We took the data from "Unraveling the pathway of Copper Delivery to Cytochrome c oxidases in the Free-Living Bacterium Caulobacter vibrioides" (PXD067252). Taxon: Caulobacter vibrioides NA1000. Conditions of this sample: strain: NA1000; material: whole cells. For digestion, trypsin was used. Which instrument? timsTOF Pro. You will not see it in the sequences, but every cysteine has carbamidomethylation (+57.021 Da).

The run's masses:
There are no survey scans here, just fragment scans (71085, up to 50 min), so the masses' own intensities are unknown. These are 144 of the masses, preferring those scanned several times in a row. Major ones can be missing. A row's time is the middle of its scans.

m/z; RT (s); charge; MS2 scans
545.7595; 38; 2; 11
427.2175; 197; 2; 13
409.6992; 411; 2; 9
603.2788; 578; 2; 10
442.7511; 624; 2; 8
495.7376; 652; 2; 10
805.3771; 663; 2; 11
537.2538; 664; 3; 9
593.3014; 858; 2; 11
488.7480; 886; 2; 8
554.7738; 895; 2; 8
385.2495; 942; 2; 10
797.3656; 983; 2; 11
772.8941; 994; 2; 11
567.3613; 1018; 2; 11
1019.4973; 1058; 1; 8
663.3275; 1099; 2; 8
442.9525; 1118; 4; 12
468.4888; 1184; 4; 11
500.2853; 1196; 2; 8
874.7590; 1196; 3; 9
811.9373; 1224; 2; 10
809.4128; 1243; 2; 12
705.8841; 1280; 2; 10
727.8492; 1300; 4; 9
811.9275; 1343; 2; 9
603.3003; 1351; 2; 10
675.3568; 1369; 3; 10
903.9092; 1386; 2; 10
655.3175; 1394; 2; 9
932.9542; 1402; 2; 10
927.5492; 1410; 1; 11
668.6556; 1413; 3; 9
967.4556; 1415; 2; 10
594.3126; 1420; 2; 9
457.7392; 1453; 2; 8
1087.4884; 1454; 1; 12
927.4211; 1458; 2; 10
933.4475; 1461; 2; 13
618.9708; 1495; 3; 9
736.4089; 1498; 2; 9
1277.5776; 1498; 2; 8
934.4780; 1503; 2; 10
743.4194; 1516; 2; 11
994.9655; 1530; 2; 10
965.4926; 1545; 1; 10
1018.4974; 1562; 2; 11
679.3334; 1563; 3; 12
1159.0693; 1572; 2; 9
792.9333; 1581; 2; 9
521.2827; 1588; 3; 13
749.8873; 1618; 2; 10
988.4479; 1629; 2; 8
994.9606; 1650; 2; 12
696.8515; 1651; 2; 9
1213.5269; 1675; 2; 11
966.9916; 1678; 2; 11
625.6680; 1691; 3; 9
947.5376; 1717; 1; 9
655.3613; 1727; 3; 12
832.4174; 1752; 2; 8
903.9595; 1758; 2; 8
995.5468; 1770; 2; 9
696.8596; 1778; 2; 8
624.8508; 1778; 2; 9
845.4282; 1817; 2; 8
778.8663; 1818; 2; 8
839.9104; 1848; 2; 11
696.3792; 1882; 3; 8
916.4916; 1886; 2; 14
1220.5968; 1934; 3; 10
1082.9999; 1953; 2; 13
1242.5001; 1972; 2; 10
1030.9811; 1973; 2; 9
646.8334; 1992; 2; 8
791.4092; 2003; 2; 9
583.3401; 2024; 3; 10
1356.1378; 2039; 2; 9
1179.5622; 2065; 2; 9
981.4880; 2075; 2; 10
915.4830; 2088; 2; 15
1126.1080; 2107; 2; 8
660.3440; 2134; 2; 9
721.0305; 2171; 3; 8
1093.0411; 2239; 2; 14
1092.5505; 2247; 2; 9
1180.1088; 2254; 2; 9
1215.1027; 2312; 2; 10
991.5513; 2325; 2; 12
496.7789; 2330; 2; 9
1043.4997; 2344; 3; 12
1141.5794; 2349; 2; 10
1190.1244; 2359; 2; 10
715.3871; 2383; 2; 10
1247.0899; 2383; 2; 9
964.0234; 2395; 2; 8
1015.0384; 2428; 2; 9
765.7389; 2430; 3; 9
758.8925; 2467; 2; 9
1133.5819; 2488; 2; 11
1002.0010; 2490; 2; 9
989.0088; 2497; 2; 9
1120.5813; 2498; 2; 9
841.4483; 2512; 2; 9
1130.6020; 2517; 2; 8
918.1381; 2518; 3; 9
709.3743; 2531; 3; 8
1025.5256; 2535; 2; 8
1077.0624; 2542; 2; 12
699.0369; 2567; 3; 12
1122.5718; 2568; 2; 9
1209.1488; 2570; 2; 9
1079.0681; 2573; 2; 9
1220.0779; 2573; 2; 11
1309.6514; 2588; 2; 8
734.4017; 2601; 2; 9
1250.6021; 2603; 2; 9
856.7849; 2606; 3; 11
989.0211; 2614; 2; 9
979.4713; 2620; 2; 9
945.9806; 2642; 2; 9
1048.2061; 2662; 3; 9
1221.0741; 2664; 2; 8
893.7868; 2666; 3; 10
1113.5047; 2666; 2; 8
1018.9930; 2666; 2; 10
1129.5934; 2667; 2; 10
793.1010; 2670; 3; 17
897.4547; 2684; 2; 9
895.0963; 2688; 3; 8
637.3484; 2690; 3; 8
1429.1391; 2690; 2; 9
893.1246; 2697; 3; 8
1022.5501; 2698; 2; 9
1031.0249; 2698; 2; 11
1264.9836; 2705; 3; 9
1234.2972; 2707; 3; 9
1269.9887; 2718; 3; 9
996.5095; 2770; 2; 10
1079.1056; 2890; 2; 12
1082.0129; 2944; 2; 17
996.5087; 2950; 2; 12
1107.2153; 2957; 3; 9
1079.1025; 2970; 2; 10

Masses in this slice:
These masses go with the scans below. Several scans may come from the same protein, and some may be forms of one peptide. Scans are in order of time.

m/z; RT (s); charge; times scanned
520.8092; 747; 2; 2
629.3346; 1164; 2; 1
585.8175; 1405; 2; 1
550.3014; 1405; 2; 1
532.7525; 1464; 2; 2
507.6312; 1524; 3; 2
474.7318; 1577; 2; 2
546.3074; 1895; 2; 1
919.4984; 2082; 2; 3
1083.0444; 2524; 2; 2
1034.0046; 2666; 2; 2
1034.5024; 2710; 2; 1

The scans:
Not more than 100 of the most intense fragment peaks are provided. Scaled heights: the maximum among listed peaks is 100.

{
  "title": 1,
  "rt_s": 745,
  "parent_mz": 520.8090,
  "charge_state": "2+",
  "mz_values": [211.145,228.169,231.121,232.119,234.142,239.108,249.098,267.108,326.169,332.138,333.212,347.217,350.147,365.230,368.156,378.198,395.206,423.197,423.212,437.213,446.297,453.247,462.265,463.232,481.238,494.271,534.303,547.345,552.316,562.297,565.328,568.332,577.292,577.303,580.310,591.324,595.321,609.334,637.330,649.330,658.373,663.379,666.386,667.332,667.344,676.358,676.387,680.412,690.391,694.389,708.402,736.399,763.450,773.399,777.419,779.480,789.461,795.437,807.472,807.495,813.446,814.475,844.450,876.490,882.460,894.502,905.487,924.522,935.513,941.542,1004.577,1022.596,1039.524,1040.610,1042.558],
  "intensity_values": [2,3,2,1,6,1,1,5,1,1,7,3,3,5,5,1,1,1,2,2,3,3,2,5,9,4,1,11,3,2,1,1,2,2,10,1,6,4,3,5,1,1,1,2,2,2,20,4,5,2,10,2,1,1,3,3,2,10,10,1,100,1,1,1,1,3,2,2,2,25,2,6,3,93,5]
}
Ion assignments: {"813.45": "y7", "1040.61": "precursor", "941.54": "y8", "676.39": "y6", "547.35": "y5", "708.40": "b6", "807.47": "b7", "795.44": "y7-H2O", "481.24": "internal HETI", "333.21": "y3", "595.32": "b5", "234.14": "y2", "267.11": "internal HE", "368.16": "internal HET", "690.39": "b6-H2O", "365.23": "b3", "494.27": "b4", "680.41": "a6", "347.22": "b3-H2O", "228.17": "b2", "779.48": "a7", "446.30": "y4", "350.15": "internal HET-H2O", "894.50": "b8", "789.46": "b7-H2O", "577.30": "b5-H2O", "924.52": "y8-NH3", "462.27": "y8-H2O++", "211.15": "b2-NH3", "249.10": "internal HE-H2O", "395.21": "internal KHE", "658.37": "y6-H2O", "876.49": "b8-H2O"}
Peptide call: VKHETIVSK, near certain, 99%
Protein: M28-family zinc peptidase (CCNA_03205, A0A0H3CE84)

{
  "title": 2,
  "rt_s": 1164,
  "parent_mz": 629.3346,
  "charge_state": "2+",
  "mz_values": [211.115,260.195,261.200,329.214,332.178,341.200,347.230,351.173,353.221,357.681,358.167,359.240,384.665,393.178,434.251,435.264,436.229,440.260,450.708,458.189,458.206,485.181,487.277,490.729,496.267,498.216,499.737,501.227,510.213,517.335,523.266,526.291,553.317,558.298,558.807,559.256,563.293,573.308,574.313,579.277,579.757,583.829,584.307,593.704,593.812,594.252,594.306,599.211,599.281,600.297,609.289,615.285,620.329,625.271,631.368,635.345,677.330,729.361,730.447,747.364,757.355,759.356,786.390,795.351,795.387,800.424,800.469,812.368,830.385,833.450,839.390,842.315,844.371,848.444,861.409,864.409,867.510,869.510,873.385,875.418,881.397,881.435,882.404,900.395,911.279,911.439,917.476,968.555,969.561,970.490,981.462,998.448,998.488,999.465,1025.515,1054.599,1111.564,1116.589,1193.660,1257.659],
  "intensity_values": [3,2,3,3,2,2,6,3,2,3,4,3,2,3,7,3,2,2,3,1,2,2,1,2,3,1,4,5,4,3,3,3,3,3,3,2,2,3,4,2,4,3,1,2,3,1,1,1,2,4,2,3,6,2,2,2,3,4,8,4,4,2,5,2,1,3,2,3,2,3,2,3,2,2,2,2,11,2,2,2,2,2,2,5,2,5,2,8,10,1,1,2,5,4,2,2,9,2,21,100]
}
Ion assignments: {"1257.66": "precursor", "867.51": "y8", "1111.56": "b11", "968.56": "y9", "730.45": "y7", "434.25": "y8++", "620.33": "precursor-H2O++", "347.23": "y3", "911.44": "b9", "998.49": "b10", "499.74": "b10++", "510.21": "b5-H2O", "558.30": "y10++", "593.81": "y11++", "812.37": "b8", "329.21": "y3-H2O", "517.34": "y5", "563.29": "b6-CH4SO", "631.37": "y6", "260.20": "y2", "795.35": "b8-NH3", "609.29": "b6-H2O", "490.73": "b10-H2O++", "981.46": "b10-NH3"}
Peptide call: AAM(ox)THVNAVSIK, near certain, 99%
Protein: M28-family zinc peptidase (CCNA_03205, A0A0H3CE84)

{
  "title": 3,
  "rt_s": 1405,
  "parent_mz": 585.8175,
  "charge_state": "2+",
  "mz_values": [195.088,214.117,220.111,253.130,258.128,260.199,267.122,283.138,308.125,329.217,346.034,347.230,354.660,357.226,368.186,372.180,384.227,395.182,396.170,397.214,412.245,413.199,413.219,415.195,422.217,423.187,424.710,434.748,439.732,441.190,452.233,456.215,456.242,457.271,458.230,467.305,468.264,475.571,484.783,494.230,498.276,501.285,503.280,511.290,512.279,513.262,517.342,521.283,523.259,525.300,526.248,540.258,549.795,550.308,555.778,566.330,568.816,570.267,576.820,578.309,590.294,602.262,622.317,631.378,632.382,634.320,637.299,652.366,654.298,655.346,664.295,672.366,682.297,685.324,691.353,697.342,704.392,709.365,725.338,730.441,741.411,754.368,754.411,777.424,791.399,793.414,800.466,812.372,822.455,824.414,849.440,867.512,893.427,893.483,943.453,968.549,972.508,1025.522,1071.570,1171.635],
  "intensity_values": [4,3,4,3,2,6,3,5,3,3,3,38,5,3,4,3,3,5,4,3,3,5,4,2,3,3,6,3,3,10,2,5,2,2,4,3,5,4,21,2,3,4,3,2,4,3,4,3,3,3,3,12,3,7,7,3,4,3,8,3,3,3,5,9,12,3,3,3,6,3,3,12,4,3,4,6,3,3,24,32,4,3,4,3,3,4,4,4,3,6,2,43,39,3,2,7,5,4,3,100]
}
Against scan 2, this peptide measures about 87.03 Da lighter. The peaks in common include that scan's y2, y3, y5, y6, y7, y8 and y9. Moved by the same mass, divided by the ion's charge: scan 2's b8 to 725.34 (b7 here), b9 to 824.41 (b8 here), b10++ to 456.22 (b9++ here), y11++ to 550.31 (y10++ here).
Ion assignments: {"867.51": "y8", "893.43": "b9-H2O", "347.23": "y3", "730.44": "y7", "725.34": "b7", "484.78": "y9++", "540.26": "b5", "441.19": "b4", "631.38": "y6", "576.82": "precursor-H2O++", "550.31": "y10++", "968.55": "y9", "654.30": "b6", "824.41": "b8", "697.34": "a7", "260.20": "y2", "354.66": "b7-NH3++", "413.20": "a4", "456.22": "b9++", "517.34": "y5", "422.22": "internal HVNA", "423.19": "b4-H2O", "329.22": "y3-H2O", "384.23": "internal VNAV"}
Peptide call: AMTHVNAVSIK, near certain, 99%
Protein: M28-family zinc peptidase (CCNA_03205, A0A0H3CE84)

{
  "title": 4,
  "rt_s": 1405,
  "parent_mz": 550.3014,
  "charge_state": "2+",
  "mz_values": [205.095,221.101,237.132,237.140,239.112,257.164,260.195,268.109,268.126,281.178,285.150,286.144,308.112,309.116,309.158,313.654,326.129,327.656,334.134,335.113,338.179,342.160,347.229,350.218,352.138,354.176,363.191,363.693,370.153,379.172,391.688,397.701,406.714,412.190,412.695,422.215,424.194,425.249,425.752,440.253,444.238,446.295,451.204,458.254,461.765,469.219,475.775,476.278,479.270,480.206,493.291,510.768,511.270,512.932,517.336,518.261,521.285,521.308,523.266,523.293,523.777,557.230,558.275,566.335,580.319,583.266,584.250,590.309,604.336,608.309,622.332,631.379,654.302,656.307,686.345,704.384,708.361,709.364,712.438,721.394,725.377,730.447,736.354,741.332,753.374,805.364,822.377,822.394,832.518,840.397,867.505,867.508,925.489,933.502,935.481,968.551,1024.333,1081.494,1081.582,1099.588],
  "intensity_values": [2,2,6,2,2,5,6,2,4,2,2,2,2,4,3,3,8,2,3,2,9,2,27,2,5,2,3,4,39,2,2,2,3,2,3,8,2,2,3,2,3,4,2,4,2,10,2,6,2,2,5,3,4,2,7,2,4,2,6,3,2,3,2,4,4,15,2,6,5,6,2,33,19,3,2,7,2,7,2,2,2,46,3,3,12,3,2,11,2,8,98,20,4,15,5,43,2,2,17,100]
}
Relative to scan 3, this peptide measures about 71.03 Da lighter. The peaks in common include that scan's y2, y3, y5, y6, y7, y8 and y9. Shifted by that mass: scan 3's b4 to 370.15 (b3 here), b5 to 469.22 (b4 here), b6 to 583.27 (b5 here), b7 to 654.30 (b6 here), b8 to 753.37 (b7 here).
Ion assignments: {"1099.59": "precursor", "867.51": "y8", "730.45": "y7", "968.55": "y9", "370.15": "b3", "631.38": "y6", "347.23": "y3", "654.30": "b6", "583.27": "b5", "753.37": "b7", "822.39": "b8-H2O", "469.22": "b4", "422.22": "internal HVNA", "840.40": "b8", "517.34": "y5", "260.20": "y2", "935.48": "b9-H2O", "352.14": "b3-H2O", "446.30": "y4", "736.35": "b7-NH3", "725.38": "a7", "712.44": "y7-H2O", "239.11": "internal TH", "327.66": "b6++", "475.78": "y9-H2O++", "425.25": "y8-H2O++", "221.10": "internal TH-H2O", "342.16": "a3", "412.19": "b8-NH3++"}
Peptide call: MTHVNAVSIK, near certain, 99%
Protein: M28-family zinc peptidase (CCNA_03205, A0A0H3CE84)

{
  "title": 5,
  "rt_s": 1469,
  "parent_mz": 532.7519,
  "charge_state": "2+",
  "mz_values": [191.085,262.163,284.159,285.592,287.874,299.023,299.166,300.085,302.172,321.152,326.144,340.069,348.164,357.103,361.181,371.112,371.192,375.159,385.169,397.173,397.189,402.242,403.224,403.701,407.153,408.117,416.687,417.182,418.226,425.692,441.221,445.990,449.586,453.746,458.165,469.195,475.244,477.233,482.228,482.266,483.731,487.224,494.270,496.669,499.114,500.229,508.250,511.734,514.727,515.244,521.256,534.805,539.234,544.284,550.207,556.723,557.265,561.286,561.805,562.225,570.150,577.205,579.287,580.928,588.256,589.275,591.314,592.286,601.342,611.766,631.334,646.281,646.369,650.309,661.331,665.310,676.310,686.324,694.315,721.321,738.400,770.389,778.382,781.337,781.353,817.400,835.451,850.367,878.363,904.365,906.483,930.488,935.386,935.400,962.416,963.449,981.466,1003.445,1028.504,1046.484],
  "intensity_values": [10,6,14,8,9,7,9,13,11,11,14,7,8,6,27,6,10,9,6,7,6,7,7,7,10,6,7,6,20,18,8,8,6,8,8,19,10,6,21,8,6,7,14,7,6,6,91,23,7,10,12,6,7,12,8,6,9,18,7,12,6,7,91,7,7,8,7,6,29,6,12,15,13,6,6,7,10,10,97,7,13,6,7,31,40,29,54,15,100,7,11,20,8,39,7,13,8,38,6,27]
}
Ion assignments: {"694.32": "y6", "579.29": "y5", "508.25": "y4", "781.35": "y7", "361.18": "y3", "482.23": "y9++", "425.69": "y8++", "561.29": "y5-H2O", "850.37": "y8", "284.16": "b3", "963.45": "y9", "686.32": "b7-H2O", "676.31": "y6-H2O", "371.19": "b4", "557.27": "b6", "416.69": "y8-H2O++", "385.17": "internal LS(-h2o)SD", "417.18": "y8-NH3++"}
Peptide call: TLS(-h2o)SDAFEGR, likely, 80%; or TLSS(-h2o)DAFEGR, long shot, 5%
Protein: M28-family zinc peptidase (CCNA_03205, A0A0H3CE84)

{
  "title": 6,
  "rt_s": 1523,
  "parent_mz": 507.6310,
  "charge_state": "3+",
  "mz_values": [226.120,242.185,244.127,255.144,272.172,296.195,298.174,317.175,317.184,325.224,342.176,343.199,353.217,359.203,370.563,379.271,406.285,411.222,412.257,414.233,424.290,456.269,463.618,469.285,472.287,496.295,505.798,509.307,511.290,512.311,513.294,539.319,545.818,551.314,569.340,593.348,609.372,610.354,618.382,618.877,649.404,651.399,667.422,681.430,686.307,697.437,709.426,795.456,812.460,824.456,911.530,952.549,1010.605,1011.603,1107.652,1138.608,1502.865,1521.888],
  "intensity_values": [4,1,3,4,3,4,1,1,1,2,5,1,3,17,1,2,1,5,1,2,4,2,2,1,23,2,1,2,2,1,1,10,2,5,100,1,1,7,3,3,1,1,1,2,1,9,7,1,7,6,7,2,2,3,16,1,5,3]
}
Ion assignments: {"569.34": "y5", "472.29": "y4", "359.20": "y3", "1107.65": "y10", "539.32": "internal PVVDK", "697.44": "y6", "812.46": "y7", "911.53": "y8", "610.35": "b6", "709.43": "b7", "824.46": "b8", "411.22": "internal PVVD", "342.18": "y3-NH3", "255.14": "y2-NH3", "424.29": "internal KPVV", "296.20": "internal PVV", "244.13": "internal DK", "618.38": "y11++", "272.17": "y2", "1010.61": "y9", "952.55": "b9", "681.43": "a7", "545.82": "y10-NH3++", "456.27": "y8++", "414.23": "b4", "325.22": "internal KPV", "511.29": "b5", "298.17": "internal PIS", "505.80": "y9++", "343.20": "internal VDK", "242.19": "internal LK", "609.37": "y11-H2O++"}
Peptide call: DGLKPVVDKPISPR, near certain, 99%
Protein: Two-component receiver domain protein (CCNA_02659, A0A0H3C9M1)

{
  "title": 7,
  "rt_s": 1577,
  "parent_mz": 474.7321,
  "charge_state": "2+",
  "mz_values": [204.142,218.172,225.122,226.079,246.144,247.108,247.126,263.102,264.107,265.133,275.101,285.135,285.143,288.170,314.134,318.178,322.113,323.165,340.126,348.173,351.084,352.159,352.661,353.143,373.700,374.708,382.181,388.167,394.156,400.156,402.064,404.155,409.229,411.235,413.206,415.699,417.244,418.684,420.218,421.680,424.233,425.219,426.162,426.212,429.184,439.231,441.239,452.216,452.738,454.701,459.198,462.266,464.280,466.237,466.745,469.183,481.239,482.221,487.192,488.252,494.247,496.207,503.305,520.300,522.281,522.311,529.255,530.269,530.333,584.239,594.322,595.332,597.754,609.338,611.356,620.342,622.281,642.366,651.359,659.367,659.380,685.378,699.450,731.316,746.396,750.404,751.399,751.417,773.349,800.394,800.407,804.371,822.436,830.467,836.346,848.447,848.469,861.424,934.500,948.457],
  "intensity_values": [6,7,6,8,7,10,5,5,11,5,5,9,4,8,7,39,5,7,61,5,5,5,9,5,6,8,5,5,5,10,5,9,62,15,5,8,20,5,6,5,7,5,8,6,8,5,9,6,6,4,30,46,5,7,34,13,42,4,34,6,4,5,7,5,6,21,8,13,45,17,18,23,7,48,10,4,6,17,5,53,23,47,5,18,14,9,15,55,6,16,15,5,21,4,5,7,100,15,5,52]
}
Ion assignments: {"340.13": "b3", "948.46": "precursor", "609.34": "y5", "462.27": "y4", "487.19": "b4", "459.20": "a4", "731.32": "b6", "584.24": "b5", "861.42": "y7", "746.40": "y6", "469.18": "b4-H2O", "373.70": "y6++", "322.11": "b3-H2O"}
Peptide call: SDHFPFAK, near certain, 99%
Protein: M28-family zinc peptidase (CCNA_03205, A0A0H3CE84)

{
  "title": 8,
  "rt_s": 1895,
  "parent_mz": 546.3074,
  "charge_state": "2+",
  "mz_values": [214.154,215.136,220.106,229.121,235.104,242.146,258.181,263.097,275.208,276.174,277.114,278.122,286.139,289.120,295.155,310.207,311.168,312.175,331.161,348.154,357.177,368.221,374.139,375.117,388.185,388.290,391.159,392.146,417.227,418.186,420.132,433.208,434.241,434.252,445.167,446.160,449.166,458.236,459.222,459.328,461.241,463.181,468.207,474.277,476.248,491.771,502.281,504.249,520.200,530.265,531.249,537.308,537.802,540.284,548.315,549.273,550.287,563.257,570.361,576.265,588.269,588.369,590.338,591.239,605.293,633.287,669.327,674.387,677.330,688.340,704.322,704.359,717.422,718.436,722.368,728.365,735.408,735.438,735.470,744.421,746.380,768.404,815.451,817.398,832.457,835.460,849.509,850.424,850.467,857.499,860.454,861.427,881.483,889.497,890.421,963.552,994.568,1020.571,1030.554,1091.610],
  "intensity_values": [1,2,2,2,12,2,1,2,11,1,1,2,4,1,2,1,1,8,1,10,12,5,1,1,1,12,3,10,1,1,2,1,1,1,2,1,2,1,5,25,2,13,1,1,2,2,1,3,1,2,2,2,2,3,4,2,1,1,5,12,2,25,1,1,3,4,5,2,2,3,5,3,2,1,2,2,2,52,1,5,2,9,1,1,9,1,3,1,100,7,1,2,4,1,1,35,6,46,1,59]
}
Ion assignments: {"850.47": "y7", "1091.61": "precursor", "735.44": "y6", "1020.57": "y9", "963.55": "y8", "459.33": "y4", "588.37": "y5", "463.18": "internal DFEA", "357.18": "b4", "388.29": "y3", "275.21": "y2", "392.15": "internal DFE", "348.15": "internal FEA", "832.46": "y7-H2O", "570.36": "y5-H2O", "704.32": "b7", "368.22": "y6++", "633.29": "b6", "286.14": "internal GLD", "605.29": "a6", "504.25": "b5", "537.80": "precursor-NH3++", "476.25": "a5", "461.24": "internal FEAL", "242.15": "b3", "537.31": "precursor-H2O++", "717.42": "y6-H2O", "417.23": "y7-NH3++", "502.28": "y9-NH3++", "258.18": "y2-NH3", "817.40": "b8", "214.15": "a3", "433.21": "internal GLDF"}
Peptide call: AGLDFEALKK, near certain, 99%
Protein: M28-family zinc peptidase (CCNA_03205, A0A0H3CE84)

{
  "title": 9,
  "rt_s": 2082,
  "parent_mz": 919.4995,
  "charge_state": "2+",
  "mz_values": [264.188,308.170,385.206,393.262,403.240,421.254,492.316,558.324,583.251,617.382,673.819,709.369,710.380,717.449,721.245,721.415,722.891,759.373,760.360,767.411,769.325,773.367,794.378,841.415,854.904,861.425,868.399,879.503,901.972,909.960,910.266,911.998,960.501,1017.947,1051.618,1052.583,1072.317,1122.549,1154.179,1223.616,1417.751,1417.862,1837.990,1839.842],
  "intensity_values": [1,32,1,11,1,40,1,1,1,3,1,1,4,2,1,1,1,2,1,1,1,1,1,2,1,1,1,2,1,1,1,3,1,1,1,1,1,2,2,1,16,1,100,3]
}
Ion assignments: {"1837.99": "precursor", "421.25": "b4", "308.17": "b3", "1417.75": "y13", "393.26": "a4", "617.38": "b6", "1122.55": "y10", "759.37": "y7", "879.50": "b8", "403.24": "b4-H2O", "558.32": "internal PVVYV", "709.37": "y13++"}
Peptide call: LGHIPVVYVTGNADQVR, very likely, 90%
Protein: Two-component receiver domain protein (CCNA_02659, A0A0H3C9M1)

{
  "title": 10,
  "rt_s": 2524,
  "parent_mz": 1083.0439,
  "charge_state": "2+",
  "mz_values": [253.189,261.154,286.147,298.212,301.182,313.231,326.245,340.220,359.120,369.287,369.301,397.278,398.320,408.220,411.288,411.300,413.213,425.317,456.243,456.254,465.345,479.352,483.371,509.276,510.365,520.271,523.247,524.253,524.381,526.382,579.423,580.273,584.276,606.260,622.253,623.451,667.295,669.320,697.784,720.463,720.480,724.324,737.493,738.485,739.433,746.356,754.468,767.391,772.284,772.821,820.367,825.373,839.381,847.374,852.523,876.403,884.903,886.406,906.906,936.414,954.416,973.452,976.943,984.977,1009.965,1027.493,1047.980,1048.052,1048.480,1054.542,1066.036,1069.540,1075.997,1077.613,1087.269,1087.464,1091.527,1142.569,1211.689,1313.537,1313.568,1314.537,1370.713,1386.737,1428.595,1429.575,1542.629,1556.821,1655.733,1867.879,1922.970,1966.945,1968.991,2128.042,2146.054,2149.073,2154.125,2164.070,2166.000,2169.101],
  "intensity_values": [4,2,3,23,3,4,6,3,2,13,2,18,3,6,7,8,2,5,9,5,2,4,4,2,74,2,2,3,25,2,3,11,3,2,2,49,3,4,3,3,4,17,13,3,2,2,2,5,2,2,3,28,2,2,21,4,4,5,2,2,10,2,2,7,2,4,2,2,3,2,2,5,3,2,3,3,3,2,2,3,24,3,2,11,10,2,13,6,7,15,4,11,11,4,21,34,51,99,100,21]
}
Ion assignments: {"510.37": "b5", "623.45": "b6", "825.37": "y9", "1313.57": "y13", "298.21": "b3", "852.52": "b8", "397.28": "b4", "724.32": "y8", "1867.88": "y18", "369.29": "a4", "737.49": "b7", "1542.63": "y15", "1966.95": "y19", "580.27": "y6", "954.42": "y10", "1428.60": "y14", "456.24": "internal LIND", "1655.73": "y16", "408.22": "y4", "326.25": "internal VLI", "876.40": "y17-NH3++", "884.90": "y17++", "720.46": "b7-NH3", "667.30": "y7", "261.15": "y3", "1211.69": "b11", "523.25": "y5", "936.41": "y10-H2O"}
Peptide call: VVVVLINDPDFETGSGDFGGK, near certain, 99%
Protein: M28-family zinc peptidase (CCNA_03205, A0A0H3CE84)

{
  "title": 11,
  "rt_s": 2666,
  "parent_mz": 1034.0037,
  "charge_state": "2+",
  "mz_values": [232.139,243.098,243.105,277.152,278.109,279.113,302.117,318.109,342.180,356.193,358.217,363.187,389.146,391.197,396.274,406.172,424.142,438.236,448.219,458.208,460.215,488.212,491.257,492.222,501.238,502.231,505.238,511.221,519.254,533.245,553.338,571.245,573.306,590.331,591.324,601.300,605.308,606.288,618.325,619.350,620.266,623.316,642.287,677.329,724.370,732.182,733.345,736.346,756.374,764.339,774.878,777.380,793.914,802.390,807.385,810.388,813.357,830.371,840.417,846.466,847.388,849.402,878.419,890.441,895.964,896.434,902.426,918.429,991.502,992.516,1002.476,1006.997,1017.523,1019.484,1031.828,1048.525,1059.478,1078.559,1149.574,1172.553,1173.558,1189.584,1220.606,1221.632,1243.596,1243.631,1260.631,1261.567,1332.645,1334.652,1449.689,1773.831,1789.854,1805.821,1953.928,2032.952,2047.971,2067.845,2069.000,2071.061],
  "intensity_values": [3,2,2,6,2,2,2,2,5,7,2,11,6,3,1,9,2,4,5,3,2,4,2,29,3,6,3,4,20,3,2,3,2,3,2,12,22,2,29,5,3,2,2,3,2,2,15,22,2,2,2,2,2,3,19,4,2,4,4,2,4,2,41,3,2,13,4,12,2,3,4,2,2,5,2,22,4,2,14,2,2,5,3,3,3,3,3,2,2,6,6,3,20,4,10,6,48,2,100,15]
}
Ion assignments: {"878.42": "y8", "618.33": "b6", "492.22": "y4", "605.31": "y5", "736.35": "y6", "1048.53": "y10", "519.25": "b5", "807.39": "y7", "733.35": "b7", "1149.57": "y11", "918.43": "b9", "601.30": "b6-NH3", "1953.93": "y19", "406.17": "internal YNGA", "502.23": "b5-NH3", "1449.69": "y14", "277.15": "b2", "1334.65": "y13", "1189.58": "b12", "448.22": "b4", "1019.48": "b10", "1059.48": "b11-NH3", "810.39": "y16++", "830.37": "b8-NH3", "847.39": "b8", "1773.83": "y18-NH3", "391.20": "b3", "1220.61": "y12", "232.14": "y2", "1260.63": "b13", "1243.60": "b13-NH3", "590.33": "a6", "501.24": "b5-H2O", "491.26": "a5", "991.50": "y9", "774.88": "y15++", "1173.56": "b12-NH3 13C", "1172.55": "b12-NH3", "318.11": "internal EMG"}
Peptide call: IYNGAVDNATGIAAMLEMGR, near certain, 99%
Protein: M28-family zinc peptidase (CCNA_03205, A0A0H3CE84)

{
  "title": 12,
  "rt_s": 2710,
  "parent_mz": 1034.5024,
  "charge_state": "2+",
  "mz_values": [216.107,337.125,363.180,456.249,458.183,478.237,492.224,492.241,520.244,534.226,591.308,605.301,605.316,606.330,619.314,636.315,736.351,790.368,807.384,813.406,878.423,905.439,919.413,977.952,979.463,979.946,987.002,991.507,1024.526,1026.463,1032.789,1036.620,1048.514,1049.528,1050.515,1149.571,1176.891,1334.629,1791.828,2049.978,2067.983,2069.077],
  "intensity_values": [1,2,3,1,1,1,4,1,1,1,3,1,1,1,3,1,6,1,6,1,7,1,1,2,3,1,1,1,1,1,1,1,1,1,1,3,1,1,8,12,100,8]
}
Compared with scan 11, the neutral mass is about 1.00 Da heavier. Shared peaks include that scan's y4, y5, y6, y7, y8, y9, y10 and y11. Moved by the same mass: scan 11's b5 to 520.24, b6 to 619.31, b9 to 919.41.
Ion assignments: {"2067.98": "precursor", "1791.83": "y18", "878.42": "y8", "807.38": "y7", "736.35": "y6", "492.22": "y4", "363.18": "y3", "619.31": "b6", "1149.57": "y11", "977.95": "y19++", "1048.51": "y10", "492.24": "a5", "991.51": "y9", "919.41": "b9", "605.30": "y5", "790.37": "y7-NH3", "520.24": "b5"}
Peptide call: IYN(deam)GAVDNATGIAAMLEMGR, very likely, 85%
Protein: M28-family zinc peptidase (CCNA_03205, A0A0H3CE84)

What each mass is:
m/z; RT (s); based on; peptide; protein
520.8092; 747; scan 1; VKHETIVSK; M28-family zinc peptidase (A0A0H3CE84)
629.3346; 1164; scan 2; AAM(ox)THVNAVSIK; M28-family zinc peptidase (A0A0H3CE84)
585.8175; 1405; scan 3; AMTHVNAVSIK; M28-family zinc peptidase (A0A0H3CE84)
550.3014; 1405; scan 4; MTHVNAVSIK; M28-family zinc peptidase (A0A0H3CE84)
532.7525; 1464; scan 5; TLS(-h2o)SDAFEGR (site uncertain); M28-family zinc peptidase (A0A0H3CE84)
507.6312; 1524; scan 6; DGLKPVVDKPISPR; Two-component receiver domain protein (A0A0H3C9M1)
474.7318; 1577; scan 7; SDHFPFAK; M28-family zinc peptidase (A0A0H3CE84)
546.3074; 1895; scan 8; AGLDFEALKK; M28-family zinc peptidase (A0A0H3CE84)
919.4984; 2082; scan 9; LGHIPVVYVTGNADQVR; Two-component receiver domain protein (A0A0H3C9M1)
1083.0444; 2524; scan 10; VVVVLINDPDFETGSGDFGGK; M28-family zinc peptidase (A0A0H3CE84)
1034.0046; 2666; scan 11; IYNGAVDNATGIAAMLEMGR; M28-family zinc peptidase (A0A0H3CE84)
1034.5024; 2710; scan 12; IYN(deam)GAVDNATGIAAMLEMGR; M28-family zinc peptidase (A0A0H3CE84)

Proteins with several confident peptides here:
- Scans 1, 2, 3, 4, 5, 7, 8, 10, 11 and 12: 9 peptides of M28-family zinc peptidase (CCNA_03205, A0A0H3CE84). These scans cover residues 36-45, 119-130, 160-180, 258-267, 290-298, 335-354 and 452-459 of its 550 residues.
- Scans 6 and 9: 2 peptides of Two-component receiver domain protein (CCNA_02659, A0A0H3C9M1). These scans cover residues 78-108 of its 120 residues.